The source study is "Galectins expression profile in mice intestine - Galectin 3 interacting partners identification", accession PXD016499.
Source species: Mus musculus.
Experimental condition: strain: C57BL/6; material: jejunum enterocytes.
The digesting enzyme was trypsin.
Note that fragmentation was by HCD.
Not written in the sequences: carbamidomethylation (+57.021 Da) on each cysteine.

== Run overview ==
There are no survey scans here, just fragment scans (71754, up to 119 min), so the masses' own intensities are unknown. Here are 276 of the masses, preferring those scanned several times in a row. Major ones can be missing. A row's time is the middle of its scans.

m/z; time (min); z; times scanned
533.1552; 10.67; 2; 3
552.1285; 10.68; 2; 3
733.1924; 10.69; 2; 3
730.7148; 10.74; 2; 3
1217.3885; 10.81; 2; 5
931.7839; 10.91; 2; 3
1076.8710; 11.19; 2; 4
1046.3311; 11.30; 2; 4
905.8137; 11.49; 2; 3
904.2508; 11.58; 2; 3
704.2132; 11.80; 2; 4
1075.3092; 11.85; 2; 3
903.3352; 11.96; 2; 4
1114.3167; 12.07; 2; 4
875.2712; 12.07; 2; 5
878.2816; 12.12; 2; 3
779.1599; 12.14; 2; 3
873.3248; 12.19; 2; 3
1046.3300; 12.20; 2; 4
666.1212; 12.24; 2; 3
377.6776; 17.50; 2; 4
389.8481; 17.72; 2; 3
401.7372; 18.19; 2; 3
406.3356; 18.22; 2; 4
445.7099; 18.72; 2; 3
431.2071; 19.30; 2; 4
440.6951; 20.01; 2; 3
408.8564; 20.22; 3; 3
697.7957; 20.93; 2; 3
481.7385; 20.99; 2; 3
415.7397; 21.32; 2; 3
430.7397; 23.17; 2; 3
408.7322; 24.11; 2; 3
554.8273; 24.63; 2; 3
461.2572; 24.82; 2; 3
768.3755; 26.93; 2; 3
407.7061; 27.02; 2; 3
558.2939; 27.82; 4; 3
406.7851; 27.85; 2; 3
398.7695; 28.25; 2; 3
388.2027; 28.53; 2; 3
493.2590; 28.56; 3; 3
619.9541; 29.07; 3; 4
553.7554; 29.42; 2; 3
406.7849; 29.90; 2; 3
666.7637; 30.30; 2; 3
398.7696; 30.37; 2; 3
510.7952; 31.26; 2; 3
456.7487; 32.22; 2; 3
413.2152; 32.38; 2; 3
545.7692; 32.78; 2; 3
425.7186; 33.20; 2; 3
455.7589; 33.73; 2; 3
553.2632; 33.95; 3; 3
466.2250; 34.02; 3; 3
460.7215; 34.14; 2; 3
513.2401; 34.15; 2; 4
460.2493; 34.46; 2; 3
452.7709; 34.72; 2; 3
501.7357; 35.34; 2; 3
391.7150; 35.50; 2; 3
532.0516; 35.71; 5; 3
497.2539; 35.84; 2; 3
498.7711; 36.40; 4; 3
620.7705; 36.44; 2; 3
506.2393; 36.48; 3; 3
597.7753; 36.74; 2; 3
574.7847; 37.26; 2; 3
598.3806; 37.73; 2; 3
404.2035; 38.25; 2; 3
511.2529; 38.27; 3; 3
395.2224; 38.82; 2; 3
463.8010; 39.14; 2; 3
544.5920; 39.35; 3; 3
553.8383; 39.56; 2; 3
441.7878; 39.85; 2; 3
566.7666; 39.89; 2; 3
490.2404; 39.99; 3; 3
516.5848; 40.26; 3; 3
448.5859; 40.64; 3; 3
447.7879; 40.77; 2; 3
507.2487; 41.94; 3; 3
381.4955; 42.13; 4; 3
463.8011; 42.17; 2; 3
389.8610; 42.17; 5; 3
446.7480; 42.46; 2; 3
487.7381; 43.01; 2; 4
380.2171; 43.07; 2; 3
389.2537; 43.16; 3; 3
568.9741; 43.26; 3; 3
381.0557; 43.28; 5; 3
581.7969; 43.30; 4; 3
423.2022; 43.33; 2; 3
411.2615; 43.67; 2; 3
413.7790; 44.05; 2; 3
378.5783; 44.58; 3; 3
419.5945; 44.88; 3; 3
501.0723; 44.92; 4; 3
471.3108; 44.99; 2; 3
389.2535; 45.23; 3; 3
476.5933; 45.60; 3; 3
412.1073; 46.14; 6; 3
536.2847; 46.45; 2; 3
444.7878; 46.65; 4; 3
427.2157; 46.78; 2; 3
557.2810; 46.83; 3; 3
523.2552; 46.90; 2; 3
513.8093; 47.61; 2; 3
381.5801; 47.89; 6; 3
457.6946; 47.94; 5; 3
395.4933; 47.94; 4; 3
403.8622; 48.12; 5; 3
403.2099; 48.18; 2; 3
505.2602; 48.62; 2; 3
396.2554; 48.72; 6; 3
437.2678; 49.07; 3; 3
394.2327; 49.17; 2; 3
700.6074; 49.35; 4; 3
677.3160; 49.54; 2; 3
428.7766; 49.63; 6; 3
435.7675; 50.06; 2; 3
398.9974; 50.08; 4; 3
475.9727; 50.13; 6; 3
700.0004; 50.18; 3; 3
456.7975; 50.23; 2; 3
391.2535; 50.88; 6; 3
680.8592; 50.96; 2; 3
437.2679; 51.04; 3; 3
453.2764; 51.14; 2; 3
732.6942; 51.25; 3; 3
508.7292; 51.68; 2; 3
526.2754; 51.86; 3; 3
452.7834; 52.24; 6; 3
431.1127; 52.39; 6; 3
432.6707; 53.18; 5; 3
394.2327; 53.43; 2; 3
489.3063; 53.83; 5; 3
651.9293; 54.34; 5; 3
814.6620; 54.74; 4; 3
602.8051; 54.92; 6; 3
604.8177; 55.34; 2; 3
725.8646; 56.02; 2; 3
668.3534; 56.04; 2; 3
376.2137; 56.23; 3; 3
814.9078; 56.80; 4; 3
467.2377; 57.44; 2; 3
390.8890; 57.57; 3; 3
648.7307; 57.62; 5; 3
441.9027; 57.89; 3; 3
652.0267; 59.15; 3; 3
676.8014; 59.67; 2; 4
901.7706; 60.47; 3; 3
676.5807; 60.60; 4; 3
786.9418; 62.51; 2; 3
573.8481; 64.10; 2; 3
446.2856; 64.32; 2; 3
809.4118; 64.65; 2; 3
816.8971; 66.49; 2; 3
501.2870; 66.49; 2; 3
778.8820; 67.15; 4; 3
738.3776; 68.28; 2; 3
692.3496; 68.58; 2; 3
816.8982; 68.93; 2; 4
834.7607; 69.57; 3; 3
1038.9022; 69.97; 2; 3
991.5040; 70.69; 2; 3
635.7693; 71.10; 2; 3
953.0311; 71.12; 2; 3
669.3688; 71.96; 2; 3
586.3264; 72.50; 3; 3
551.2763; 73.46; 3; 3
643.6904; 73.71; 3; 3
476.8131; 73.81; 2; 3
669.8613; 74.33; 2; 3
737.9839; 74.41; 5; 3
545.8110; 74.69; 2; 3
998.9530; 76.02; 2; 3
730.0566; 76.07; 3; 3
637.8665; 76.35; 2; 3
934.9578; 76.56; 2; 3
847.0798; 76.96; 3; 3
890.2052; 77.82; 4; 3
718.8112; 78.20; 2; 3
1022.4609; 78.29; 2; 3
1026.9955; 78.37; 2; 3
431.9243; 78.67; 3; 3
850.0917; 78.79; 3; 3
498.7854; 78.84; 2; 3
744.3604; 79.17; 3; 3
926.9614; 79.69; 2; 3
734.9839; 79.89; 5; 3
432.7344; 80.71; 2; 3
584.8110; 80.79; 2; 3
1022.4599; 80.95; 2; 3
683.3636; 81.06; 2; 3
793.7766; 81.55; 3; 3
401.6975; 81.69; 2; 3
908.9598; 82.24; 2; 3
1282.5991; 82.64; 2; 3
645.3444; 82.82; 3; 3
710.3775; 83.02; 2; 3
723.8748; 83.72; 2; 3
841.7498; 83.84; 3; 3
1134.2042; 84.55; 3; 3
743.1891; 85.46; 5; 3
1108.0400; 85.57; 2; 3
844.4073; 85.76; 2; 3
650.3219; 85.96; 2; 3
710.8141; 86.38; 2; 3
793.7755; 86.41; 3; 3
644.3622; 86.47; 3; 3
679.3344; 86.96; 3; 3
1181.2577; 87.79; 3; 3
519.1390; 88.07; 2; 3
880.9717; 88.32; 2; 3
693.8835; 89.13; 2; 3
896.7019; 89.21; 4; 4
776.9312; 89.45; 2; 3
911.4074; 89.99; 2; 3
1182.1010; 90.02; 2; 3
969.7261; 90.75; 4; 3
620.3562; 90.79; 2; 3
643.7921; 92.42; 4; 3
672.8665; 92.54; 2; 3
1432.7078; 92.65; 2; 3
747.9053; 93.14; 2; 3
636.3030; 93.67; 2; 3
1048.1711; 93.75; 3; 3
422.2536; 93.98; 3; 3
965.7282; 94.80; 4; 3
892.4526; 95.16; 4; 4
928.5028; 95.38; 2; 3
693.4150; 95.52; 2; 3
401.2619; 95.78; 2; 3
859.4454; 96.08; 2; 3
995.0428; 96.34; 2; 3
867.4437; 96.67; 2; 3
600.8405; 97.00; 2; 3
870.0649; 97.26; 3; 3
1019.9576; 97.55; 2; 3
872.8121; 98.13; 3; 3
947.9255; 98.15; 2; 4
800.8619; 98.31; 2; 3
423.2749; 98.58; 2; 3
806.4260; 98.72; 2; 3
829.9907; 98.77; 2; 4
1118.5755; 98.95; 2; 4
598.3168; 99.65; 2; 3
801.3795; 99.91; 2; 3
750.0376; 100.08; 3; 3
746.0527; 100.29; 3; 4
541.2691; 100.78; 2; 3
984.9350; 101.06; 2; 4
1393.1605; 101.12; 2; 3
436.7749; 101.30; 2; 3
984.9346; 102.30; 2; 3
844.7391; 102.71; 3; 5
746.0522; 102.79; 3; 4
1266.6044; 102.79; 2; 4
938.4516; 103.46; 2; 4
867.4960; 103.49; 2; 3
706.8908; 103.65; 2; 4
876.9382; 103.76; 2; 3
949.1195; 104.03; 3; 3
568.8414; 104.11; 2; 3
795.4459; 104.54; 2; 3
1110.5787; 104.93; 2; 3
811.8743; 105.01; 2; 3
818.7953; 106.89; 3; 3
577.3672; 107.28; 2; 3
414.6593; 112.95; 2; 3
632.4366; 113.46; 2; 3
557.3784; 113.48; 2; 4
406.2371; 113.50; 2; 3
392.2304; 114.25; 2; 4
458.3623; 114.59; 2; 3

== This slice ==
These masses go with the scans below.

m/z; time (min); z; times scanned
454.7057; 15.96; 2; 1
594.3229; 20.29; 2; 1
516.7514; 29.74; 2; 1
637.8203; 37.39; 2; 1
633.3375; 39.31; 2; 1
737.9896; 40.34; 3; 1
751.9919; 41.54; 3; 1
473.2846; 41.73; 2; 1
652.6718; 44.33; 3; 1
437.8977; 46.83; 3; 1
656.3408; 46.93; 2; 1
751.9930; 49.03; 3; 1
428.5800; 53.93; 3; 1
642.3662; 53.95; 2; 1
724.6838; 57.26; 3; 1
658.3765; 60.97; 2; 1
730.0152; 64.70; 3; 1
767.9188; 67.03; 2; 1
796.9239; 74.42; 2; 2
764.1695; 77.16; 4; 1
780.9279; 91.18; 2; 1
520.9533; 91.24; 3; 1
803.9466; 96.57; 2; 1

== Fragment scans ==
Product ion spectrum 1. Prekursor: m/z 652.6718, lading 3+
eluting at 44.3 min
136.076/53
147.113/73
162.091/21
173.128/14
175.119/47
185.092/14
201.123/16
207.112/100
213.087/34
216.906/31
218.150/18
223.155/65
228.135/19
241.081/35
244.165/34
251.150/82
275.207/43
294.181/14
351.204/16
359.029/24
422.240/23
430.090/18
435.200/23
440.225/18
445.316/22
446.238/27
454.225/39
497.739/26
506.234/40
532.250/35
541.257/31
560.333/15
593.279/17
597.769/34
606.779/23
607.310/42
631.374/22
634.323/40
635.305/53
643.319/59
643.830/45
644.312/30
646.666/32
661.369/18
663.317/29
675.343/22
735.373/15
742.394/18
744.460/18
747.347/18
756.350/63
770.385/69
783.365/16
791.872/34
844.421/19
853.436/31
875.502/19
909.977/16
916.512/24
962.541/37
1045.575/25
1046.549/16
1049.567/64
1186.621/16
Annotation: 147.11 [y1] | 275.21 [y2] | 445.32 [y4] | 560.33 [y5] | 631.37 [y6] | 744.46 [y7] | 875.50 [y8] | 962.54 [y9] | 1049.57 [y10] | 1186.62 [y11] | 675.34 [y12 2+] | 853.44 [y15 2+] | 909.98 [y16 2+] | 251.15 [b2] | 607.31 [b5] | 770.39 [b6] | 454.23 [b7 2+] | 497.74 [b8 2+] | 541.26 [b9 2+] | 606.78 [b10 2+] | 663.32 [b11 2+] | 756.35 [b13 2+] | 791.87 [b14 2+] | 844.42 [y15-H2O 2+] | 532.25 [b9-H2O 2+] | 597.77 [b10-H2O 2+] | 747.35 [b13-H2O 2+] | 783.37 [b14-NH3 2+] | 223.16 [a2] | 646.67 [prec-H2O 3+] | 228.14 [int(LN)] | 136.08 [imm(Y)]
Best hit: HLNLEYHSSMIADAVKK
P(correct): 99%

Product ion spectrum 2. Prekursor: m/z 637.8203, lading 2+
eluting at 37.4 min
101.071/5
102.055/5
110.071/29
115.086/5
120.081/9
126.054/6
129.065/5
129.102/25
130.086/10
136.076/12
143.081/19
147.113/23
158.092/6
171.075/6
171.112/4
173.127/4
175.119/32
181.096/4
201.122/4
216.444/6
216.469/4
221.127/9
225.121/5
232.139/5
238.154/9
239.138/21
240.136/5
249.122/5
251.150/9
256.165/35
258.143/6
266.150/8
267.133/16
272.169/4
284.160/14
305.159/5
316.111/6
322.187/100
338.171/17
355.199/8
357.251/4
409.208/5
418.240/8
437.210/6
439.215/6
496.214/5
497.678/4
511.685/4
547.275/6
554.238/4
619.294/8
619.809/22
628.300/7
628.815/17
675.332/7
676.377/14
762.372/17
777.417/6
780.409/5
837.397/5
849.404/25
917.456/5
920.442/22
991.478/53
Annotation: 175.12 [y1] | 232.14 [y2] | 418.24 [y4] | 547.28 [y5] | 338.17 [y6 2+] | 762.37 [y7] | 849.40 [y8] | 920.44 [y9] | 991.48 [y10] | 171.08 [b1] | 284.16 [b2] | 355.20 [b3] | 158.09 [y1-NH3] | 266.15 [b2-H2O] | 267.13 [b2-NH3] | 409.21 [b4-NH3] | 143.08 [a1] | 256.17 [a2] | 628.82 [prec-H2O 2+] | 101.07 [imm(Q)] | 102.06 [imm(E)]
Best hit: (ac)-QIAASSQESVGR
P(correct): 65%

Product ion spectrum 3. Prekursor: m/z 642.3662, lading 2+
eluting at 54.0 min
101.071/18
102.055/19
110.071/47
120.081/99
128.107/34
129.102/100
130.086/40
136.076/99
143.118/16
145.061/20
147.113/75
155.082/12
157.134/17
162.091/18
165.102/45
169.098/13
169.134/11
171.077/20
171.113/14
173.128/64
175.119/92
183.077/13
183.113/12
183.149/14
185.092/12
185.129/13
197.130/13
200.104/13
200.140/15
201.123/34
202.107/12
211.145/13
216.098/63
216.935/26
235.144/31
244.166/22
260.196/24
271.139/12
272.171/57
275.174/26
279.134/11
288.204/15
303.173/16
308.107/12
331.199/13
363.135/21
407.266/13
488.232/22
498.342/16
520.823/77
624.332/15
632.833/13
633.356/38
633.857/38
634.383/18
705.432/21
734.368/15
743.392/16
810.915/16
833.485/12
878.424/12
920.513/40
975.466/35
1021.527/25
Annotation: 175.12 [y1] | 288.20 [y2] | 498.34 [y4] | 520.82 [y8 2+] | 101.07 [a1] | 216.10 [a2] | 633.36 [prec-H2O 2+] | 633.86 [prec-NH3 2+]
Best hit: QDLCLRPLIR
P(correct): 90%
Likely also present: SGAM(ox)SQALNFIK, charge 2, m/z 641.83; its peaks: 145.06 [b2] | 147.11 [y1] | 260.20 [y2] | 363.14 [b4] | 407.27 [y3] | 705.43 [y6] | 833.49 [y7]

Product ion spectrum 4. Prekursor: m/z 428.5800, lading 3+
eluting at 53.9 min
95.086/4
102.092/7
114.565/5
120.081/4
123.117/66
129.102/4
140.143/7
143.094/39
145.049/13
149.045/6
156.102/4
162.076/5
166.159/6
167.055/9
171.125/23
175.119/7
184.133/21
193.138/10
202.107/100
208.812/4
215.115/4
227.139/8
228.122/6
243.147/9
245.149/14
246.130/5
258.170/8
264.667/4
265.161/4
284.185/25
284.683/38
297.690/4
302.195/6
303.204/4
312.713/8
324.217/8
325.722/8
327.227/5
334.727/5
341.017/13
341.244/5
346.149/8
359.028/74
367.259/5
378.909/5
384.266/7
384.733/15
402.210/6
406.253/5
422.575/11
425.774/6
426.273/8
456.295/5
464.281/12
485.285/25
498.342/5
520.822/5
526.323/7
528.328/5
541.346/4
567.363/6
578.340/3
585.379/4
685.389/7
Same neutral mass as scan 3, in a different charge state and at about the same time. Shared peaks include scan 3's y1, y4 and y8 2+.
Annotation: 175.12 [y1] | 498.34 [y4] | 384.27 [y6 2+] | 464.28 [y7 2+] | 520.82 [y8 2+] | 578.34 [y9 2+] | 422.58 [prec-H2O 3+]
Best hit: QDLCLRPLIR
P(correct): 90%

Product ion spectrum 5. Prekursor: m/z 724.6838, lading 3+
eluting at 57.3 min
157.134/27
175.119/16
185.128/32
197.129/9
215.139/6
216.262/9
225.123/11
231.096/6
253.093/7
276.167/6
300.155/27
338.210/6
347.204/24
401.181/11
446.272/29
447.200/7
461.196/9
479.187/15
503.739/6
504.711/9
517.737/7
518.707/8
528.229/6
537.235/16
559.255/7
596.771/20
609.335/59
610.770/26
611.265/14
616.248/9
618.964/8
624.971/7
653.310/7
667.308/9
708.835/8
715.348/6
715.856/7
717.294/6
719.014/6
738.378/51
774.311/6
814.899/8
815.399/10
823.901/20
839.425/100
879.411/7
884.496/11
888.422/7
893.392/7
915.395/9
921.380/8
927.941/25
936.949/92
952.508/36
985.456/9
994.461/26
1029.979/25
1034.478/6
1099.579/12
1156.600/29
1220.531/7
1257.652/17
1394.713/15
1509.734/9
Annotation: 175.12 [y1] | 276.17 [y2] | 347.20 [y3] | 446.27 [y4] | 609.34 [y5] | 738.38 [y6] | 839.43 [y7] | 952.51 [y8] | 1099.58 [y9] | 1156.60 [y10] | 1257.65 [y11] | 1394.71 [y12] | 1509.73 [y13] | 823.90 [y14 2+] | 888.42 [y15 2+] | 936.95 [y16 2+] | 624.97 [y16 3+] | 994.46 [y17 2+] | 1029.98 [y18 2+] | 185.13 [b2] | 300.16 [b3] | 915.40 [b8] | 537.24 [b10 2+] | 1220.53 [b11] | 610.77 [b11 2+] | 667.31 [b12 2+] | 814.90 [y14-H2O 2+] | 879.41 [y15-H2O 2+] | 927.94 [y16-H2O 2+] | 985.46 [y17-H2O 2+] | 528.23 [b10-H2O 2+] | 708.84 [b13-H2O 2+] | 157.13 [a2] | 719.01 [prec-NH3 3+] | 197.13 [int(LT-H2O)] | 215.14 [int(LT)] | 231.10 [int(TE)] | 253.09 [int(HD)] | 479.19 [int(DPEH)] | 616.25 [int(PEHDH)] | 717.29 [int(PEHDHT)] | 815.40 [y14-H2O 2+ iso1]
Best hit: IADPEHDHTGFLTEYVATR
P(correct): 99%

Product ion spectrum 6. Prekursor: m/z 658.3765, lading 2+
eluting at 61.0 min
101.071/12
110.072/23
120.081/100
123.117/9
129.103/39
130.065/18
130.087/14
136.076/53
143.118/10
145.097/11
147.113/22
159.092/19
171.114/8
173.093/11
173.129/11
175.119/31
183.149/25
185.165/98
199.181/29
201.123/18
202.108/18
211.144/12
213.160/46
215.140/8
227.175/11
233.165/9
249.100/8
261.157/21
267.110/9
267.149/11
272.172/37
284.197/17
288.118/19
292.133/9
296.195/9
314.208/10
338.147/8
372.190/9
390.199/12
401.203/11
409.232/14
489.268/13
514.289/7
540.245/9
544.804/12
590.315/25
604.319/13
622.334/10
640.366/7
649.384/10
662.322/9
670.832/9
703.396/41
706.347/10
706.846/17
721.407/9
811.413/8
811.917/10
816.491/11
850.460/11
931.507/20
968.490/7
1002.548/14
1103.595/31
Annotation: 147.11 [y1] | 261.16 [y2] | 390.20 [y3] | 489.27 [y4] | 590.32 [y5] | 703.40 [y6] | 816.49 [y7] | 931.51 [y8] | 1002.55 [y9] | 1103.60 [y10] | 213.16 [b2] | 314.21 [b3] | 129.10 [y1-H2O] | 130.09 [y1-NH3] | 372.19 [y3-H2O] | 296.20 [b3-H2O] | 185.17 [a2] | 288.12 [int(TAD)] | 401.20 [int(TADI)]
Best hit: LVTADIITVENK
P(correct): 99%

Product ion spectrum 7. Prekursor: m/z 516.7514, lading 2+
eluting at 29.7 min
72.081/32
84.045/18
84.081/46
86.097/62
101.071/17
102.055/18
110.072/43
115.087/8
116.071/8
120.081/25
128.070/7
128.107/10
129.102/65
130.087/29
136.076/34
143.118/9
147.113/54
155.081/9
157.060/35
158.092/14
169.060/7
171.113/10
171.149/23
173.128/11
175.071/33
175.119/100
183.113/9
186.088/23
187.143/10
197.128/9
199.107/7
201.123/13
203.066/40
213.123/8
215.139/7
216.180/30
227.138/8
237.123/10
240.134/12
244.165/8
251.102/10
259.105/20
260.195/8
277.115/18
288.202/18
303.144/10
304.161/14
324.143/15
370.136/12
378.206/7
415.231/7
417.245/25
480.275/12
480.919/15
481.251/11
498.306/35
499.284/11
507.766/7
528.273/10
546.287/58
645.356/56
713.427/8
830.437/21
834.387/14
Annotation: 175.12 [y1] | 304.16 [y2] | 417.25 [y3] | 546.29 [y4] | 645.36 [y5] | 830.44 [y7] | 203.07 [b2] | 158.09 [y1-NH3] | 528.27 [y4-H2O] | 378.21 [y6-H2O 2+] | 370.14 [b4-H2O] | 175.07 [a2] | 72.08 [imm(V)] | 84.05 [imm(E-H2O)] | 86.10 [imm(L/I)] | 101.07 [imm(Q)] | 102.06 [imm(E)]
Best hit: SDGQVELER
P(correct): 99%

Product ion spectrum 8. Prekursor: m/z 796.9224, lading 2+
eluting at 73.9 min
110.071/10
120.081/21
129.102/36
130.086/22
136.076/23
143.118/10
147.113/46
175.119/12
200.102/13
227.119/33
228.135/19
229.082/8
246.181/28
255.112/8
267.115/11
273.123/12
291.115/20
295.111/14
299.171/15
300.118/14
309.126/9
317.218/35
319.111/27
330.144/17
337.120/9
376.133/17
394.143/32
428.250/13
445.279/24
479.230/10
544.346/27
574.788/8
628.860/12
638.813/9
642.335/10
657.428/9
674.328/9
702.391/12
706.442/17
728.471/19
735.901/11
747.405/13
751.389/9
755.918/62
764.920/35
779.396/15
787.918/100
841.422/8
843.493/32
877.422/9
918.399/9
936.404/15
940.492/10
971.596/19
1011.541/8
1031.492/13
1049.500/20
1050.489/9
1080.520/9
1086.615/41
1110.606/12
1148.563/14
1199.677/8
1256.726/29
Annotation: 147.11 [y1] | 246.18 [y2] | 317.22 [y3] | 445.28 [y4] | 544.35 [y5] | 657.43 [y6] | 728.47 [y7] | 843.49 [y8] | 971.60 [y9] | 1086.62 [y10] | 1199.68 [y11] | 1256.73 [y12] | 628.86 [y12 2+] | 702.39 [y13 2+] | 337.12 [b2] | 394.14 [b3] | 936.40 [b8] | 1049.50 [b9] | 1148.56 [b10] | 574.79 [b10 2+] | 638.81 [b11 2+] | 674.33 [b12 2+] | 129.10 [y1-H2O] | 130.09 [y1-NH3] | 428.25 [y4-NH3] | 273.12 [b2-CH4SO] | 319.11 [b2-H2O] | 330.14 [b3-CH4SO] | 376.13 [b3-H2O] | 918.40 [b8-H2O] | 1031.49 [b9-H2O] | 309.13 [a2] | 764.92 [prec-CH4SO 2+] | 787.92 [prec-H2O 2+] | 200.10 [int(QA)] | 228.14 [int(VQ)] | 299.17 [int(VQA)] | 120.08 [imm(F)]
Best hit: (ac)-M(ox)FGIDKDAIVQAVK
P(correct): 85%

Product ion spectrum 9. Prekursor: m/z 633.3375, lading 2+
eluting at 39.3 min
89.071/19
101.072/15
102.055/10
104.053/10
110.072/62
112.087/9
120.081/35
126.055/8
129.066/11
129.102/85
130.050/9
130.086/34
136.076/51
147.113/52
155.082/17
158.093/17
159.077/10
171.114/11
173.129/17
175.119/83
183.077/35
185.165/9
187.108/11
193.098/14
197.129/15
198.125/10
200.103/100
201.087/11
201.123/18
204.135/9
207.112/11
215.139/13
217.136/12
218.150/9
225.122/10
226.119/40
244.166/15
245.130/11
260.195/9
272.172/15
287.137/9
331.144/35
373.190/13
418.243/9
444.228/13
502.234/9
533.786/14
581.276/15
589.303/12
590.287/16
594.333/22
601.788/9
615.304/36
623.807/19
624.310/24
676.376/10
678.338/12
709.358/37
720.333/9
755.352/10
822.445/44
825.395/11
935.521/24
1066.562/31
Annotation: 147.11 [y1] | 594.33 [y4] | 709.36 [y5] | 822.45 [y6] | 935.52 [y7] | 1066.56 [y8] | 533.79 [y8 2+] | 200.10 [b2] | 331.14 [b3] | 444.23 [b4] | 129.10 [y1-H2O] | 130.09 [y1-NH3] | 589.30 [y9-NH3 2+] | 183.08 [b2-NH3] | 373.19 [int(QML)] | 101.07 [imm(Q)] | 104.05 [imm(M)] | 112.09 [imm(R-NH3)] | 136.08 [imm(Y)]
Best hit: AQMLLDQYRK
P(correct): 99%

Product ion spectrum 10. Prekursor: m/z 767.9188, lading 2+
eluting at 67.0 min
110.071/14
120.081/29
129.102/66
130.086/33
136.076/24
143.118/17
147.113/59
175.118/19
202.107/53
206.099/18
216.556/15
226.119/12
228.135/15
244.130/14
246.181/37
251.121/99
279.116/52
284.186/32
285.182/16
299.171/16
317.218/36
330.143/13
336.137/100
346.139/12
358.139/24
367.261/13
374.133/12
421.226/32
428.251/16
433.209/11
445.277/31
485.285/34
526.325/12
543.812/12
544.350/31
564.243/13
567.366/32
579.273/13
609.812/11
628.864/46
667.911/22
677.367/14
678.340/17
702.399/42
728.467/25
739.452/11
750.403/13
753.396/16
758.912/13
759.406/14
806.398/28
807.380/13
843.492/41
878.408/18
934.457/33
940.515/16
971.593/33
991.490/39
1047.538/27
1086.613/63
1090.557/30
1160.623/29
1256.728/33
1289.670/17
Against scan 8, the neutral mass is about 58.01 Da lighter. The peaks in common include scan 8's y5, y7, y8, y9, y10, y12, y12 2+ and y13 2+. Shifted by that mass: that scan's b2 to 279.12, b3 to 336.14, b8 to 878.41, b9 to 991.49, b10 to 1090.56.
Annotation: 147.11 [y1] | 246.18 [y2] | 317.22 [y3] | 445.28 [y4] | 544.35 [y5] | 728.47 [y7] | 843.49 [y8] | 971.59 [y9] | 1086.61 [y10] | 543.81 [y10 2+] | 1256.73 [y12] | 628.86 [y12 2+] | 702.40 [y13 2+] | 279.12 [b2] | 336.14 [b3] | 564.24 [b5] | 878.41 [b8] | 991.49 [b9] | 1090.56 [b10] | 609.81 [b11 2+] | 1289.67 [b12] | 129.10 [y1-H2O] | 130.09 [y1-NH3] | 428.25 [y4-NH3] | 251.12 [a2] | 758.91 [prec-H2O 2+] | 759.41 [prec-NH3 2+] | 228.14 [int(VQ)] | 244.13 [int(DK)] | 299.17 [int(VQA)] | 433.21 [int(FGID)] | 120.08 [imm(F)]
Best hit: MFGIDKDAIVQAVK
P(correct): 99%

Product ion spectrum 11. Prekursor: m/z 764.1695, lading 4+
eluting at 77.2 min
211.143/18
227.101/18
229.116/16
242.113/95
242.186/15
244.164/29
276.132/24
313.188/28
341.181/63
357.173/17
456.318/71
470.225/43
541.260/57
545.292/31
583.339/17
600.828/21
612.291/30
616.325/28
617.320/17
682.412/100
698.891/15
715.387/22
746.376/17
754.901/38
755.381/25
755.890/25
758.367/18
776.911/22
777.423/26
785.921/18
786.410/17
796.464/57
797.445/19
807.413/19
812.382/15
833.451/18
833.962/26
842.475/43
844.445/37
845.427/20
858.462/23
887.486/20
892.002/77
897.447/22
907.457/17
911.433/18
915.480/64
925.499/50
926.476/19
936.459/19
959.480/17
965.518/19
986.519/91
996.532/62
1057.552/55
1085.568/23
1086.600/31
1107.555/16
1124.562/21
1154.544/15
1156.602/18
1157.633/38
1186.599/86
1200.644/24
Annotation: 456.32 [y4] | 682.41 [y6] | 796.46 [y7] | 925.50 [y8] | 996.53 [y9] | 242.19 [b2] | 1200.64 [b10] | 600.83 [b10 2+] | 698.89 [b12 2+] | 785.92 [b14 2+] | 842.48 [b15 2+] | 892.00 [b16 2+] | 1107.56 [y10-NH3] | 776.91 [b14-H2O 2+] | 777.42 [b14-NH3 2+] | 833.45 [b15-H2O 2+] | 833.96 [b15-NH3 2+]
Best hit: IKKPLDFETQPVSSIVFQAENPEPLVK
P(correct): 90%

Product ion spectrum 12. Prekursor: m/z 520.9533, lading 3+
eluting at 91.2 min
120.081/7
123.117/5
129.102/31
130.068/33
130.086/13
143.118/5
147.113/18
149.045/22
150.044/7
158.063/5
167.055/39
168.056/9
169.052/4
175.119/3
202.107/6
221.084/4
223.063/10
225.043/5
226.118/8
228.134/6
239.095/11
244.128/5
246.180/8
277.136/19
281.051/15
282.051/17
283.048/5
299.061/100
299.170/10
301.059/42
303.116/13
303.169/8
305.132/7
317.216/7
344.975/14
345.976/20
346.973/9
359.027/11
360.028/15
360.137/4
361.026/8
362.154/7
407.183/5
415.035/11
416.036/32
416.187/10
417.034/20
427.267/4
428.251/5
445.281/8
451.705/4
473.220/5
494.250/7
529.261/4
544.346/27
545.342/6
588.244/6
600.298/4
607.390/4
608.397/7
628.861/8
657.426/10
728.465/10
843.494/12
Relative to scan 10, the neutral mass is about 26.02 Da heavier. Shared peaks include that scan's y1, y2, y3, y4, y5, y7, y8 and y12 2+. Shifted by that mass: scan 10's b2 to 305.13, b3 to 362.15.
Annotation: 147.11 [y1] | 246.18 [y2] | 317.22 [y3] | 445.28 [y4] | 544.35 [y5] | 657.43 [y6] | 728.47 [y7] | 843.49 [y8] | 628.86 [y12 2+] | 158.06 [b1] | 305.13 [b2] | 362.15 [b3] | 129.10 [y1-H2O] | 130.09 [y1-NH3] | 427.27 [y4-H2O] | 428.25 [y4-NH3] | 130.07 [a1] | 277.14 [a2] | 299.17 [int(VQA)] | 120.08 [imm(F)]
Best hit: (+26)-MFGIDKDAIVQAVK
P(correct): 90%

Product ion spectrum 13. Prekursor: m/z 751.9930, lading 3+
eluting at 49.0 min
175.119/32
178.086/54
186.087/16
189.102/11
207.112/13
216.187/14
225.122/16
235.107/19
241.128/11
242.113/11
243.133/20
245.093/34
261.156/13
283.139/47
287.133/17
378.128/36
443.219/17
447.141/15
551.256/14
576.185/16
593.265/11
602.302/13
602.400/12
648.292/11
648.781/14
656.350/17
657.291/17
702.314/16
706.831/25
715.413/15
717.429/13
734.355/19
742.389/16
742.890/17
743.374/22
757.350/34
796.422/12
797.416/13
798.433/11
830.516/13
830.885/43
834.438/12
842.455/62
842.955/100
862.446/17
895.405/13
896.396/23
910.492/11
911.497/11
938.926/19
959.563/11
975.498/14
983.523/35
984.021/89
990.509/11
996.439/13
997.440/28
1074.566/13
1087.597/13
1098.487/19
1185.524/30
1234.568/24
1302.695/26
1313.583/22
Annotation: 175.12 [y1] | 443.22 [y3] | 702.31 [y5] | 896.40 [y7] | 997.44 [y8] | 1098.49 [y9] | 1185.52 [y10] | 593.27 [y10 2+] | 1313.58 [y11] | 657.29 [y11 2+] | 706.83 [y12 2+] | 757.35 [y13 2+] | 830.89 [y14 2+] | 895.41 [y15 2+] | 938.93 [y16 2+] | 996.44 [y17 2+] | 378.13 [b3] | 648.29 [y11-H2O 2+] | 648.78 [y11-NH3 2+] | 245.09 [b2-H2O] | 576.19 [b5-H2O] | 178.09 [a1] | 235.11 [a2]
Best hit: (ac)-YGDSEFTVQSTTGHCVHMR
P(correct): 85%

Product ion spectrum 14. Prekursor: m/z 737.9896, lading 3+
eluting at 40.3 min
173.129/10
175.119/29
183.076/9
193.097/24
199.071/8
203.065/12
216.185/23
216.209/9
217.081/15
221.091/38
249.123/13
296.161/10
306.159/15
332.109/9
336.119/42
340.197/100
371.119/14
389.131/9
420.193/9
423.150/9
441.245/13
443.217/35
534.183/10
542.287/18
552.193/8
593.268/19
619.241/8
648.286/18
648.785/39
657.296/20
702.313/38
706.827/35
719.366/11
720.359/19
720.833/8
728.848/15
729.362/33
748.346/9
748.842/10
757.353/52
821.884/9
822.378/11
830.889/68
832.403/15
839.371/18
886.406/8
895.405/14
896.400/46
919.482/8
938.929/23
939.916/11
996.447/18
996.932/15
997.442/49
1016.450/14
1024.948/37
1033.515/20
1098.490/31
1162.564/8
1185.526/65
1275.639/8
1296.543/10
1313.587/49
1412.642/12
Compared with scan 13, this peptide measures about 42.01 Da lighter. Recurring here: that scan's y11, y11 2+, y12 2+, y13 2+, y14 2+, y15 2+, y16 2+ and y17 2+. Moved by the same mass: scan 13's b3 to 336.12.
Annotation: 175.12 [y1] | 306.16 [y2] | 443.22 [y3] | 542.29 [y4] | 702.31 [y5] | 839.37 [y6] | 420.19 [y6 2+] | 896.40 [y7] | 997.44 [y8] | 1098.49 [y9] | 1185.53 [y10] | 593.27 [y10 2+] | 1313.59 [y11] | 657.30 [y11 2+] | 1412.64 [y12] | 706.83 [y12 2+] | 757.35 [y13 2+] | 830.89 [y14 2+] | 895.41 [y15 2+] | 938.93 [y16 2+] | 996.45 [y17 2+] | 1024.95 [y18 2+] | 221.09 [b2] | 336.12 [b3] | 423.15 [b4] | 552.19 [b5] | 1296.54 [y11-NH3] | 648.29 [y11-H2O 2+] | 648.79 [y11-NH3 2+] | 748.35 [y13-H2O 2+] | 748.84 [y13-NH3 2+] | 821.88 [y14-H2O 2+] | 822.38 [y14-NH3 2+] | 886.41 [y15-H2O 2+] | 1016.45 [y18-NH3 2+] | 534.18 [b5-H2O] | 193.10 [a2] | 199.07 [int(SE-H2O)] | 203.07 [int(DS)] | 217.08 [int(SE)] | 249.12 [int(FT)] | 332.11 [int(DSE)] | 389.13 [int(GDSE)]
Best hit: YGDSEFTVQSTTGHCVHMR
P(correct): 99%

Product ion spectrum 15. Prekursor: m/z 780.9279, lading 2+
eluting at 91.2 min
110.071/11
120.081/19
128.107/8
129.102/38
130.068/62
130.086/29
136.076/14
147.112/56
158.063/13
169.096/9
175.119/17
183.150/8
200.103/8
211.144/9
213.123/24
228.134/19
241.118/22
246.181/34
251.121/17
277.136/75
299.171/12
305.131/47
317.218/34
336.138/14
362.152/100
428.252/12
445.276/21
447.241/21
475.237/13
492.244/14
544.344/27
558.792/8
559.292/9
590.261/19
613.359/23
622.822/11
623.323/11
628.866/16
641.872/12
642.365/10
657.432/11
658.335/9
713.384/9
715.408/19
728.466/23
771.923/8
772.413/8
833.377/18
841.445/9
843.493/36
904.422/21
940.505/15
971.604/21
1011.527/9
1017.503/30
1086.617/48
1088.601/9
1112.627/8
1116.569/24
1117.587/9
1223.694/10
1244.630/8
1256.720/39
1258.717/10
Same neutral mass as scan 12, in a different charge state and at about the same time. The peaks in common include scan 12's y2, y3, y4, y5, y6, y7, y8 and y12 2+.
Annotation: 147.11 [y1] | 246.18 [y2] | 317.22 [y3] | 445.28 [y4] | 544.34 [y5] | 657.43 [y6] | 728.47 [y7] | 843.49 [y8] | 1086.62 [y10] | 1256.72 [y12] | 628.87 [y12 2+] | 158.06 [b1] | 305.13 [b2] | 362.15 [b3] | 475.24 [b4] | 590.26 [b5] | 833.38 [b7] | 904.42 [b8] | 1017.50 [b9] | 1116.57 [b10] | 558.79 [b10 2+] | 1244.63 [b11] | 622.82 [b11 2+] | 658.34 [b12 2+] | 129.10 [y1-H2O] | 130.09 [y1-NH3] | 428.25 [y4-NH3] | 130.07 [a1] | 277.14 [a2] | 447.24 [a4] | 771.92 [prec-H2O 2+] | 772.41 [prec-NH3 2+] | 200.10 [int(QA)] | 228.13 [int(VQ)] | 299.17 [int(VQA)] | 120.08 [imm(F)] | 559.29 [b10 2+ iso1] | 623.32 [b11 2+ iso1]
Best hit: (+26)-MFGIDKDAIVQAVK
P(correct): 75%

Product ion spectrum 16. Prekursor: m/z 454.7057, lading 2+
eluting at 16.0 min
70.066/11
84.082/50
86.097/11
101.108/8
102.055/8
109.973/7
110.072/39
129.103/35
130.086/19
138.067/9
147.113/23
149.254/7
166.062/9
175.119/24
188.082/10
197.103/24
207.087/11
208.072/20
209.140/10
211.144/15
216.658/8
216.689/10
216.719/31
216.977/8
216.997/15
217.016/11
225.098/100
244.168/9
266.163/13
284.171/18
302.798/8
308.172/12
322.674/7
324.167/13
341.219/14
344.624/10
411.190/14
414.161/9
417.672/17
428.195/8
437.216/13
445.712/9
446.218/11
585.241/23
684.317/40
Annotation: 175.12 [y1] | 585.24 [y4] | 684.32 [y5] | 411.19 [y6 2+] | 225.10 [b2] | 324.17 [b3] | 207.09 [b2-H2O] | 197.10 [a2] | 110.07 [imm(H)]
Best hit: SHVYSCR
P(correct): 70%

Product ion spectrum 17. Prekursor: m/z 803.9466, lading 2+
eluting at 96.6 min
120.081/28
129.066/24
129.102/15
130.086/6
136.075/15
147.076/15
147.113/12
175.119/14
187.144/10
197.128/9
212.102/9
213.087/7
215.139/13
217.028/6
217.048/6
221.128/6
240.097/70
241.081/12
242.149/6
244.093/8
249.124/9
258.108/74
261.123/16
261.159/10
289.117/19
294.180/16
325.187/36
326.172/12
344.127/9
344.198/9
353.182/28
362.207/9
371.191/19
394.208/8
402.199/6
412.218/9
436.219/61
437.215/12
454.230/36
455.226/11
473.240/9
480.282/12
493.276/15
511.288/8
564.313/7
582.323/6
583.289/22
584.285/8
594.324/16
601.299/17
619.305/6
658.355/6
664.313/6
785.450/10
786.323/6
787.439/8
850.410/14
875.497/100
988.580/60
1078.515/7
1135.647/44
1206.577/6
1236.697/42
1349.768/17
Annotation: 147.11 [y1] | 294.18 [y2] | 480.28 [y4] | 594.32 [y5] | 875.50 [y8] | 988.58 [y9] | 1135.65 [y10] | 1236.70 [y11] | 1349.77 [y12] | 258.11 [b2] | 371.19 [b3] | 619.31 [b5] | 129.10 [y1-H2O] | 130.09 [y1-NH3] | 787.44 [y7-NH3] | 240.10 [b2-H2O] | 241.08 [b2-NH3] | 353.18 [b3-H2O] | 454.23 [b4-H2O] | 601.30 [b5-H2O] | 187.14 [int(LT-CO)] | 197.13 [int(LT-H2O)] | 215.14 [int(LT)] | 221.13 [int(TF-CO)] | 242.15 [int(QL)] | 249.12 [int(TF)] | 261.16 [int(FL)] | 325.19 [int(PLN)] | 344.20 [int(LTF-H2O)] | 362.21 [int(LTF)] | 412.22 [int(PLNS)] | 511.29 [int(PLNSV)] | 658.36 [int(PLNSVF)] | 120.08 [imm(F)]
Best hit: EQLTFLAPLNSVFK
P(correct): 99%

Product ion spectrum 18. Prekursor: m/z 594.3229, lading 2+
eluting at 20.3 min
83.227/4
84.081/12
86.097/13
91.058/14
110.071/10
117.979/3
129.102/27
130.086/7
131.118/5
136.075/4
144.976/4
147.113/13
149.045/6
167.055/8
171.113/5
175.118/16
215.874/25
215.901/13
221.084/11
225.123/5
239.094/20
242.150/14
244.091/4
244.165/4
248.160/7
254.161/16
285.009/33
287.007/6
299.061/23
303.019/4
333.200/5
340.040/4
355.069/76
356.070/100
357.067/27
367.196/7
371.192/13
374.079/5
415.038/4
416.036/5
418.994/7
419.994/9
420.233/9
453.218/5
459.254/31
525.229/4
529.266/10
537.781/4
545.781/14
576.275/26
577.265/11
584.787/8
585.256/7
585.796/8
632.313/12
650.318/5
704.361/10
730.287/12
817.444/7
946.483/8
Annotation: 175.12 [y1] | 576.28 [y5] | 704.36 [y6] | 817.44 [y7] | 946.48 [y8] | 537.78 [y9 2+] | 242.15 [b2] | 371.19 [b3] | 529.27 [y9-NH3 2+] | 225.12 [b2-NH3] | 84.08 [imm(K-NH3)] | 86.10 [imm(L/I)]
Best hit: IQELKGSQER
P(correct): 85%
Competing matches: IQELRASQDK, 10%
The fragments do not clearly separate these candidates.

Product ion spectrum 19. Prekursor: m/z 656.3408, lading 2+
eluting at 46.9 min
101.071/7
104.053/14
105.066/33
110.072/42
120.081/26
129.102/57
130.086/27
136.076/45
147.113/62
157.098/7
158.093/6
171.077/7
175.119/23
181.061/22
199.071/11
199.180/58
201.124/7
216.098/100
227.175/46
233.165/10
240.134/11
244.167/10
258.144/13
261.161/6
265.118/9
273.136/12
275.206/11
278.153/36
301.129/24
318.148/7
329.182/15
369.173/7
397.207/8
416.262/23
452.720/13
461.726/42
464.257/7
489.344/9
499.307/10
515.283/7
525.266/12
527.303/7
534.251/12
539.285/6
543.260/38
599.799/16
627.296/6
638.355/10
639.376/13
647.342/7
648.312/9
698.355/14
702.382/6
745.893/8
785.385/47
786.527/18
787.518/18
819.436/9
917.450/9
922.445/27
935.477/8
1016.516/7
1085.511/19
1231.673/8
Annotation: 147.11 [y1] | 278.15 [y2] | 464.26 [y4] | 698.36 [y6] | 785.39 [y7] | 922.45 [y8] | 461.73 [y8 2+] | 1085.51 [y9] | 543.26 [y9 2+] | 599.80 [y10 2+] | 227.18 [b2] | 527.30 [b4] | 129.10 [y1-H2O] | 130.09 [y1-NH3] | 452.72 [y8-H2O 2+] | 534.25 [y9-H2O 2+] | 917.45 [b8-H2O] | 1016.52 [b9-H2O] | 199.18 [a2] | 647.34 [prec-H2O 2+] | 273.14 [int(YH-CO)] | 301.13 [int(YH)] | 318.15 [int(SVM)] | 104.05 [imm(M)] | 110.07 [imm(H)] | 120.08 [imm(F)] | 136.08 [imm(Y)]
Best hit: ILYHSSFSVMK
P(correct): 99%

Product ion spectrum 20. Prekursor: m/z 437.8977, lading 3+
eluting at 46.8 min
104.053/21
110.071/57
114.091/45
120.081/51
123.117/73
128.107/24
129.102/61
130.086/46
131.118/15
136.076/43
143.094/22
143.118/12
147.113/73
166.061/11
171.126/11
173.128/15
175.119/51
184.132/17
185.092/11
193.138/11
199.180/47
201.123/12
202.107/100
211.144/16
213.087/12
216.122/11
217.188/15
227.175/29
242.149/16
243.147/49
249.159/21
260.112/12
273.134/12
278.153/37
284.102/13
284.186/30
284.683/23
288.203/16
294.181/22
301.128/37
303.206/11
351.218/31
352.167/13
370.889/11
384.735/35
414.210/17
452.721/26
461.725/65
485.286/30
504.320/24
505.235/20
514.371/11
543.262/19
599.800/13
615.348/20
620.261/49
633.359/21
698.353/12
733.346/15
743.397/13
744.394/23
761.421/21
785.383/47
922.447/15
Same neutral mass as scan 19, at another charge and at about the same time. The peaks in common include scan 19's y1, y2, y6, y7, y8, y8 2+, y9 2+ and y10 2+.
Annotation: 147.11 [y1] | 278.15 [y2] | 698.35 [y6] | 785.38 [y7] | 922.45 [y8] | 461.73 [y8 2+] | 543.26 [y9 2+] | 599.80 [y10 2+] | 227.18 [b2] | 129.10 [y1-H2O] | 130.09 [y1-NH3] | 452.72 [y8-H2O 2+] | 199.18 [a2] | 414.21 [int(LYH)] | 104.05 [imm(M)] | 110.07 [imm(H)] | 120.08 [imm(F)] | 136.08 [imm(Y)]
Best hit: ILYHSSFSVMK
P(correct): 99%

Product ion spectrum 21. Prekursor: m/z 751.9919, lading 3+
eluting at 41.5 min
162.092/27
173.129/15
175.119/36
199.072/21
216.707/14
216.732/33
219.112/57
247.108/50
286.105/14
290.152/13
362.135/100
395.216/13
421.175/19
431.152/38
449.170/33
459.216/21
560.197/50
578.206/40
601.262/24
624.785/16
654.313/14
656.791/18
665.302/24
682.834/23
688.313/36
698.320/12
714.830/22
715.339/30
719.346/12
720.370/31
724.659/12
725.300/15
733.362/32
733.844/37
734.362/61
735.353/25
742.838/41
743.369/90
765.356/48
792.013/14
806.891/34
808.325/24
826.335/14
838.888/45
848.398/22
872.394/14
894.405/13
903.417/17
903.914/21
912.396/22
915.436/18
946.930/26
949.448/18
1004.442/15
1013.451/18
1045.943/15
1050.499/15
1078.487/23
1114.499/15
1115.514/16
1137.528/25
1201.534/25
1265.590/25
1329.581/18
Annotation: 175.12 [y1] | 459.22 [y3] | 912.40 [y7] | 1013.45 [y8] | 1114.50 [y9] | 1201.53 [y10] | 601.26 [y10 2+] | 1329.58 [y11] | 665.30 [y11 2+] | 714.83 [y12 2+] | 765.36 [y13 2+] | 838.89 [y14 2+] | 903.42 [y15 2+] | 946.93 [y16 2+] | 1004.44 [y17 2+] | 247.11 [b2] | 362.14 [b3] | 449.17 [b4] | 578.21 [b5] | 826.34 [b7] | 395.22 [y3-CH4SO] | 848.40 [y7-CH4SO] | 949.45 [y8-CH4SO] | 1050.50 [y9-CH4SO] | 1137.53 [y10-CH4SO] | 1265.59 [y11-CH4SO] | 656.79 [y11-NH3 2+] | 682.83 [y12-CH4SO 2+] | 806.89 [y14-CH4SO 2+] | 894.41 [y15-H2O 2+] | 431.15 [b4-H2O] | 560.20 [b5-H2O] | 808.33 [b7-H2O] | 162.09 [a1] | 219.11 [a2] | 421.18 [a4] | 903.91 [y15 2+ iso1]
Best hit: (+26)-YGDSEFTVQSTTGHCVHM(ox)R
P(correct): 65%
Competing matches: (+26)-YGDSEFTVQSTTGHCVH(ox)MR, 20%
The site of the modification is ambiguous.

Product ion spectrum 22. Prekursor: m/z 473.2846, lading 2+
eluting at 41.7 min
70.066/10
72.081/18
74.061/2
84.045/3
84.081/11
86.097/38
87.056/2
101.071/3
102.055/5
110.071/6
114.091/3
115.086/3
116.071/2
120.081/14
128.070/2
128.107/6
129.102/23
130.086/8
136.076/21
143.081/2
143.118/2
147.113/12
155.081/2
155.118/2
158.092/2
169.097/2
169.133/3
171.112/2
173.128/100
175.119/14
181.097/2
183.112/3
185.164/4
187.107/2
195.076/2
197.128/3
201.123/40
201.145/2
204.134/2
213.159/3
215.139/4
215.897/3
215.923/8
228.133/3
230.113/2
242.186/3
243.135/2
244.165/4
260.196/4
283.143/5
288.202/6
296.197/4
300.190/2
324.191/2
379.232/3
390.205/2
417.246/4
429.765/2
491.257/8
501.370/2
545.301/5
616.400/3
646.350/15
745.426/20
Annotation: 147.11 [y1] | 260.20 [y2] | 501.37 [y4] | 616.40 [y5] | 429.77 [y7 2+] | 201.12 [b2] | 129.10 [y1-H2O] | 130.09 [y1-NH3] | 242.19 [y2-H2O] | 300.19 [y5-NH3 2+] | 183.11 [b2-H2O] | 173.13 [a2] | 215.14 [int(LE-CO)] | 243.14 [int(LE)] | 84.05 [imm(E-H2O)] | 84.08 [imm(K-NH3)] | 86.10 [imm(L/I)] | 102.06 [imm(E)]
Best hit: SLEDLKLK
P(correct): 80%

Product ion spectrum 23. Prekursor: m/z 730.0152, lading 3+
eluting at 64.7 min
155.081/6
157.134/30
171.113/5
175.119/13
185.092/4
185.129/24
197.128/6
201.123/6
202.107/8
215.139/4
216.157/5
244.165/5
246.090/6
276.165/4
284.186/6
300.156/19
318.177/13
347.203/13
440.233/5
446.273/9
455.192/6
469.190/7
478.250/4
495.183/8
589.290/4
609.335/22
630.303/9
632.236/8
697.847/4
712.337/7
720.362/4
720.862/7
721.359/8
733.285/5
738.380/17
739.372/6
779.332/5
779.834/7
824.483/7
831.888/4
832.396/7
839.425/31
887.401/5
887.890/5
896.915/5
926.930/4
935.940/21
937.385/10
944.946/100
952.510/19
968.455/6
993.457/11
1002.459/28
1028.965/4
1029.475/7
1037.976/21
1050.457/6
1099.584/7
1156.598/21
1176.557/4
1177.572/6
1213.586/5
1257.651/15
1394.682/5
Relative to scan 5, the neutral mass is about 15.99 Da heavier. The peaks in common include scan 5's y4, y5, y6, y7, y8, y9, y10 and y11. Shifted by that mass, divided by the ion's charge: scan 5's y16 2+ to 944.95, y16 3+ to 630.30, y17 2+ to 1002.46, y18 2+ to 1037.98.
Annotation: 175.12 [y1] | 276.17 [y2] | 347.20 [y3] | 446.27 [y4] | 609.34 [y5] | 738.38 [y6] | 839.43 [y7] | 952.51 [y8] | 1099.58 [y9] | 1156.60 [y10] | 1257.65 [y11] | 944.95 [y16 2+] | 630.30 [y16 3+] | 1002.46 [y17 2+] | 1037.98 [y18 2+] | 185.13 [b2] | 300.16 [b3] | 720.36 [y6-H2O] | 935.94 [y16-H2O 2+] | 993.46 [y17-H2O 2+] | 1028.97 [y18-H2O 2+] | 157.13 [a2] | 171.11 [int(VA)] | 197.13 [int(LT-H2O)] | 215.14 [int(LT)] | 495.18 [int(DPEH(ox))] | 733.29 [int(PEH(ox)DHT)] | 1029.48 [y18-H2O 2+ iso1]
Best hit: IADPEH(ox)DHTGFLTEYVATR
P(correct): 50%
Competing matches: IADPEHDH(ox)TGFLTEYVATR, 20%
The site of the modification is ambiguous.

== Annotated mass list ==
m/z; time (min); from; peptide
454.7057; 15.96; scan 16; SHVYSCR (uncertain)
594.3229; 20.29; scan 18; IQELKGSQER
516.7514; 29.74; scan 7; SDGQVELER
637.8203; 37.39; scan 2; (ac)-QIAASSQESVGR (uncertain)
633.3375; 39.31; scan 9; AQMLLDQYRK
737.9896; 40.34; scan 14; YGDSEFTVQSTTGHCVHMR
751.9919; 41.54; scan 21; (+26)-YGDSEFTVQSTTGHCVHM(ox)R (site uncertain)
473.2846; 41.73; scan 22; SLEDLKLK (uncertain)
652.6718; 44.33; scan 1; HLNLEYHSSMIADAVKK
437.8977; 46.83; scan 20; ILYHSSFSVMK
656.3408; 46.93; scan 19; ILYHSSFSVMK
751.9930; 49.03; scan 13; (ac)-YGDSEFTVQSTTGHCVHMR
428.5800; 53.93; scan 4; QDLCLRPLIR
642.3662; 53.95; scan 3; QDLCLRPLIR
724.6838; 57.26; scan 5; IADPEHDHTGFLTEYVATR
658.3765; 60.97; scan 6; LVTADIITVENK
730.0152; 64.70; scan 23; IADPEH(ox)DHTGFLTEYVATR (uncertain)
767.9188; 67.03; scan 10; MFGIDKDAIVQAVK
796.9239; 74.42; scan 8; (ac)-M(ox)FGIDKDAIVQAVK
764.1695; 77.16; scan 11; IKKPLDFETQPVSSIVFQAENPEPLVK
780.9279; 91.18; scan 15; (+26)-MFGIDKDAIVQAVK (uncertain)
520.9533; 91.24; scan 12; (+26)-MFGIDKDAIVQAVK
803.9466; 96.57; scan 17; EQLTFLAPLNSVFK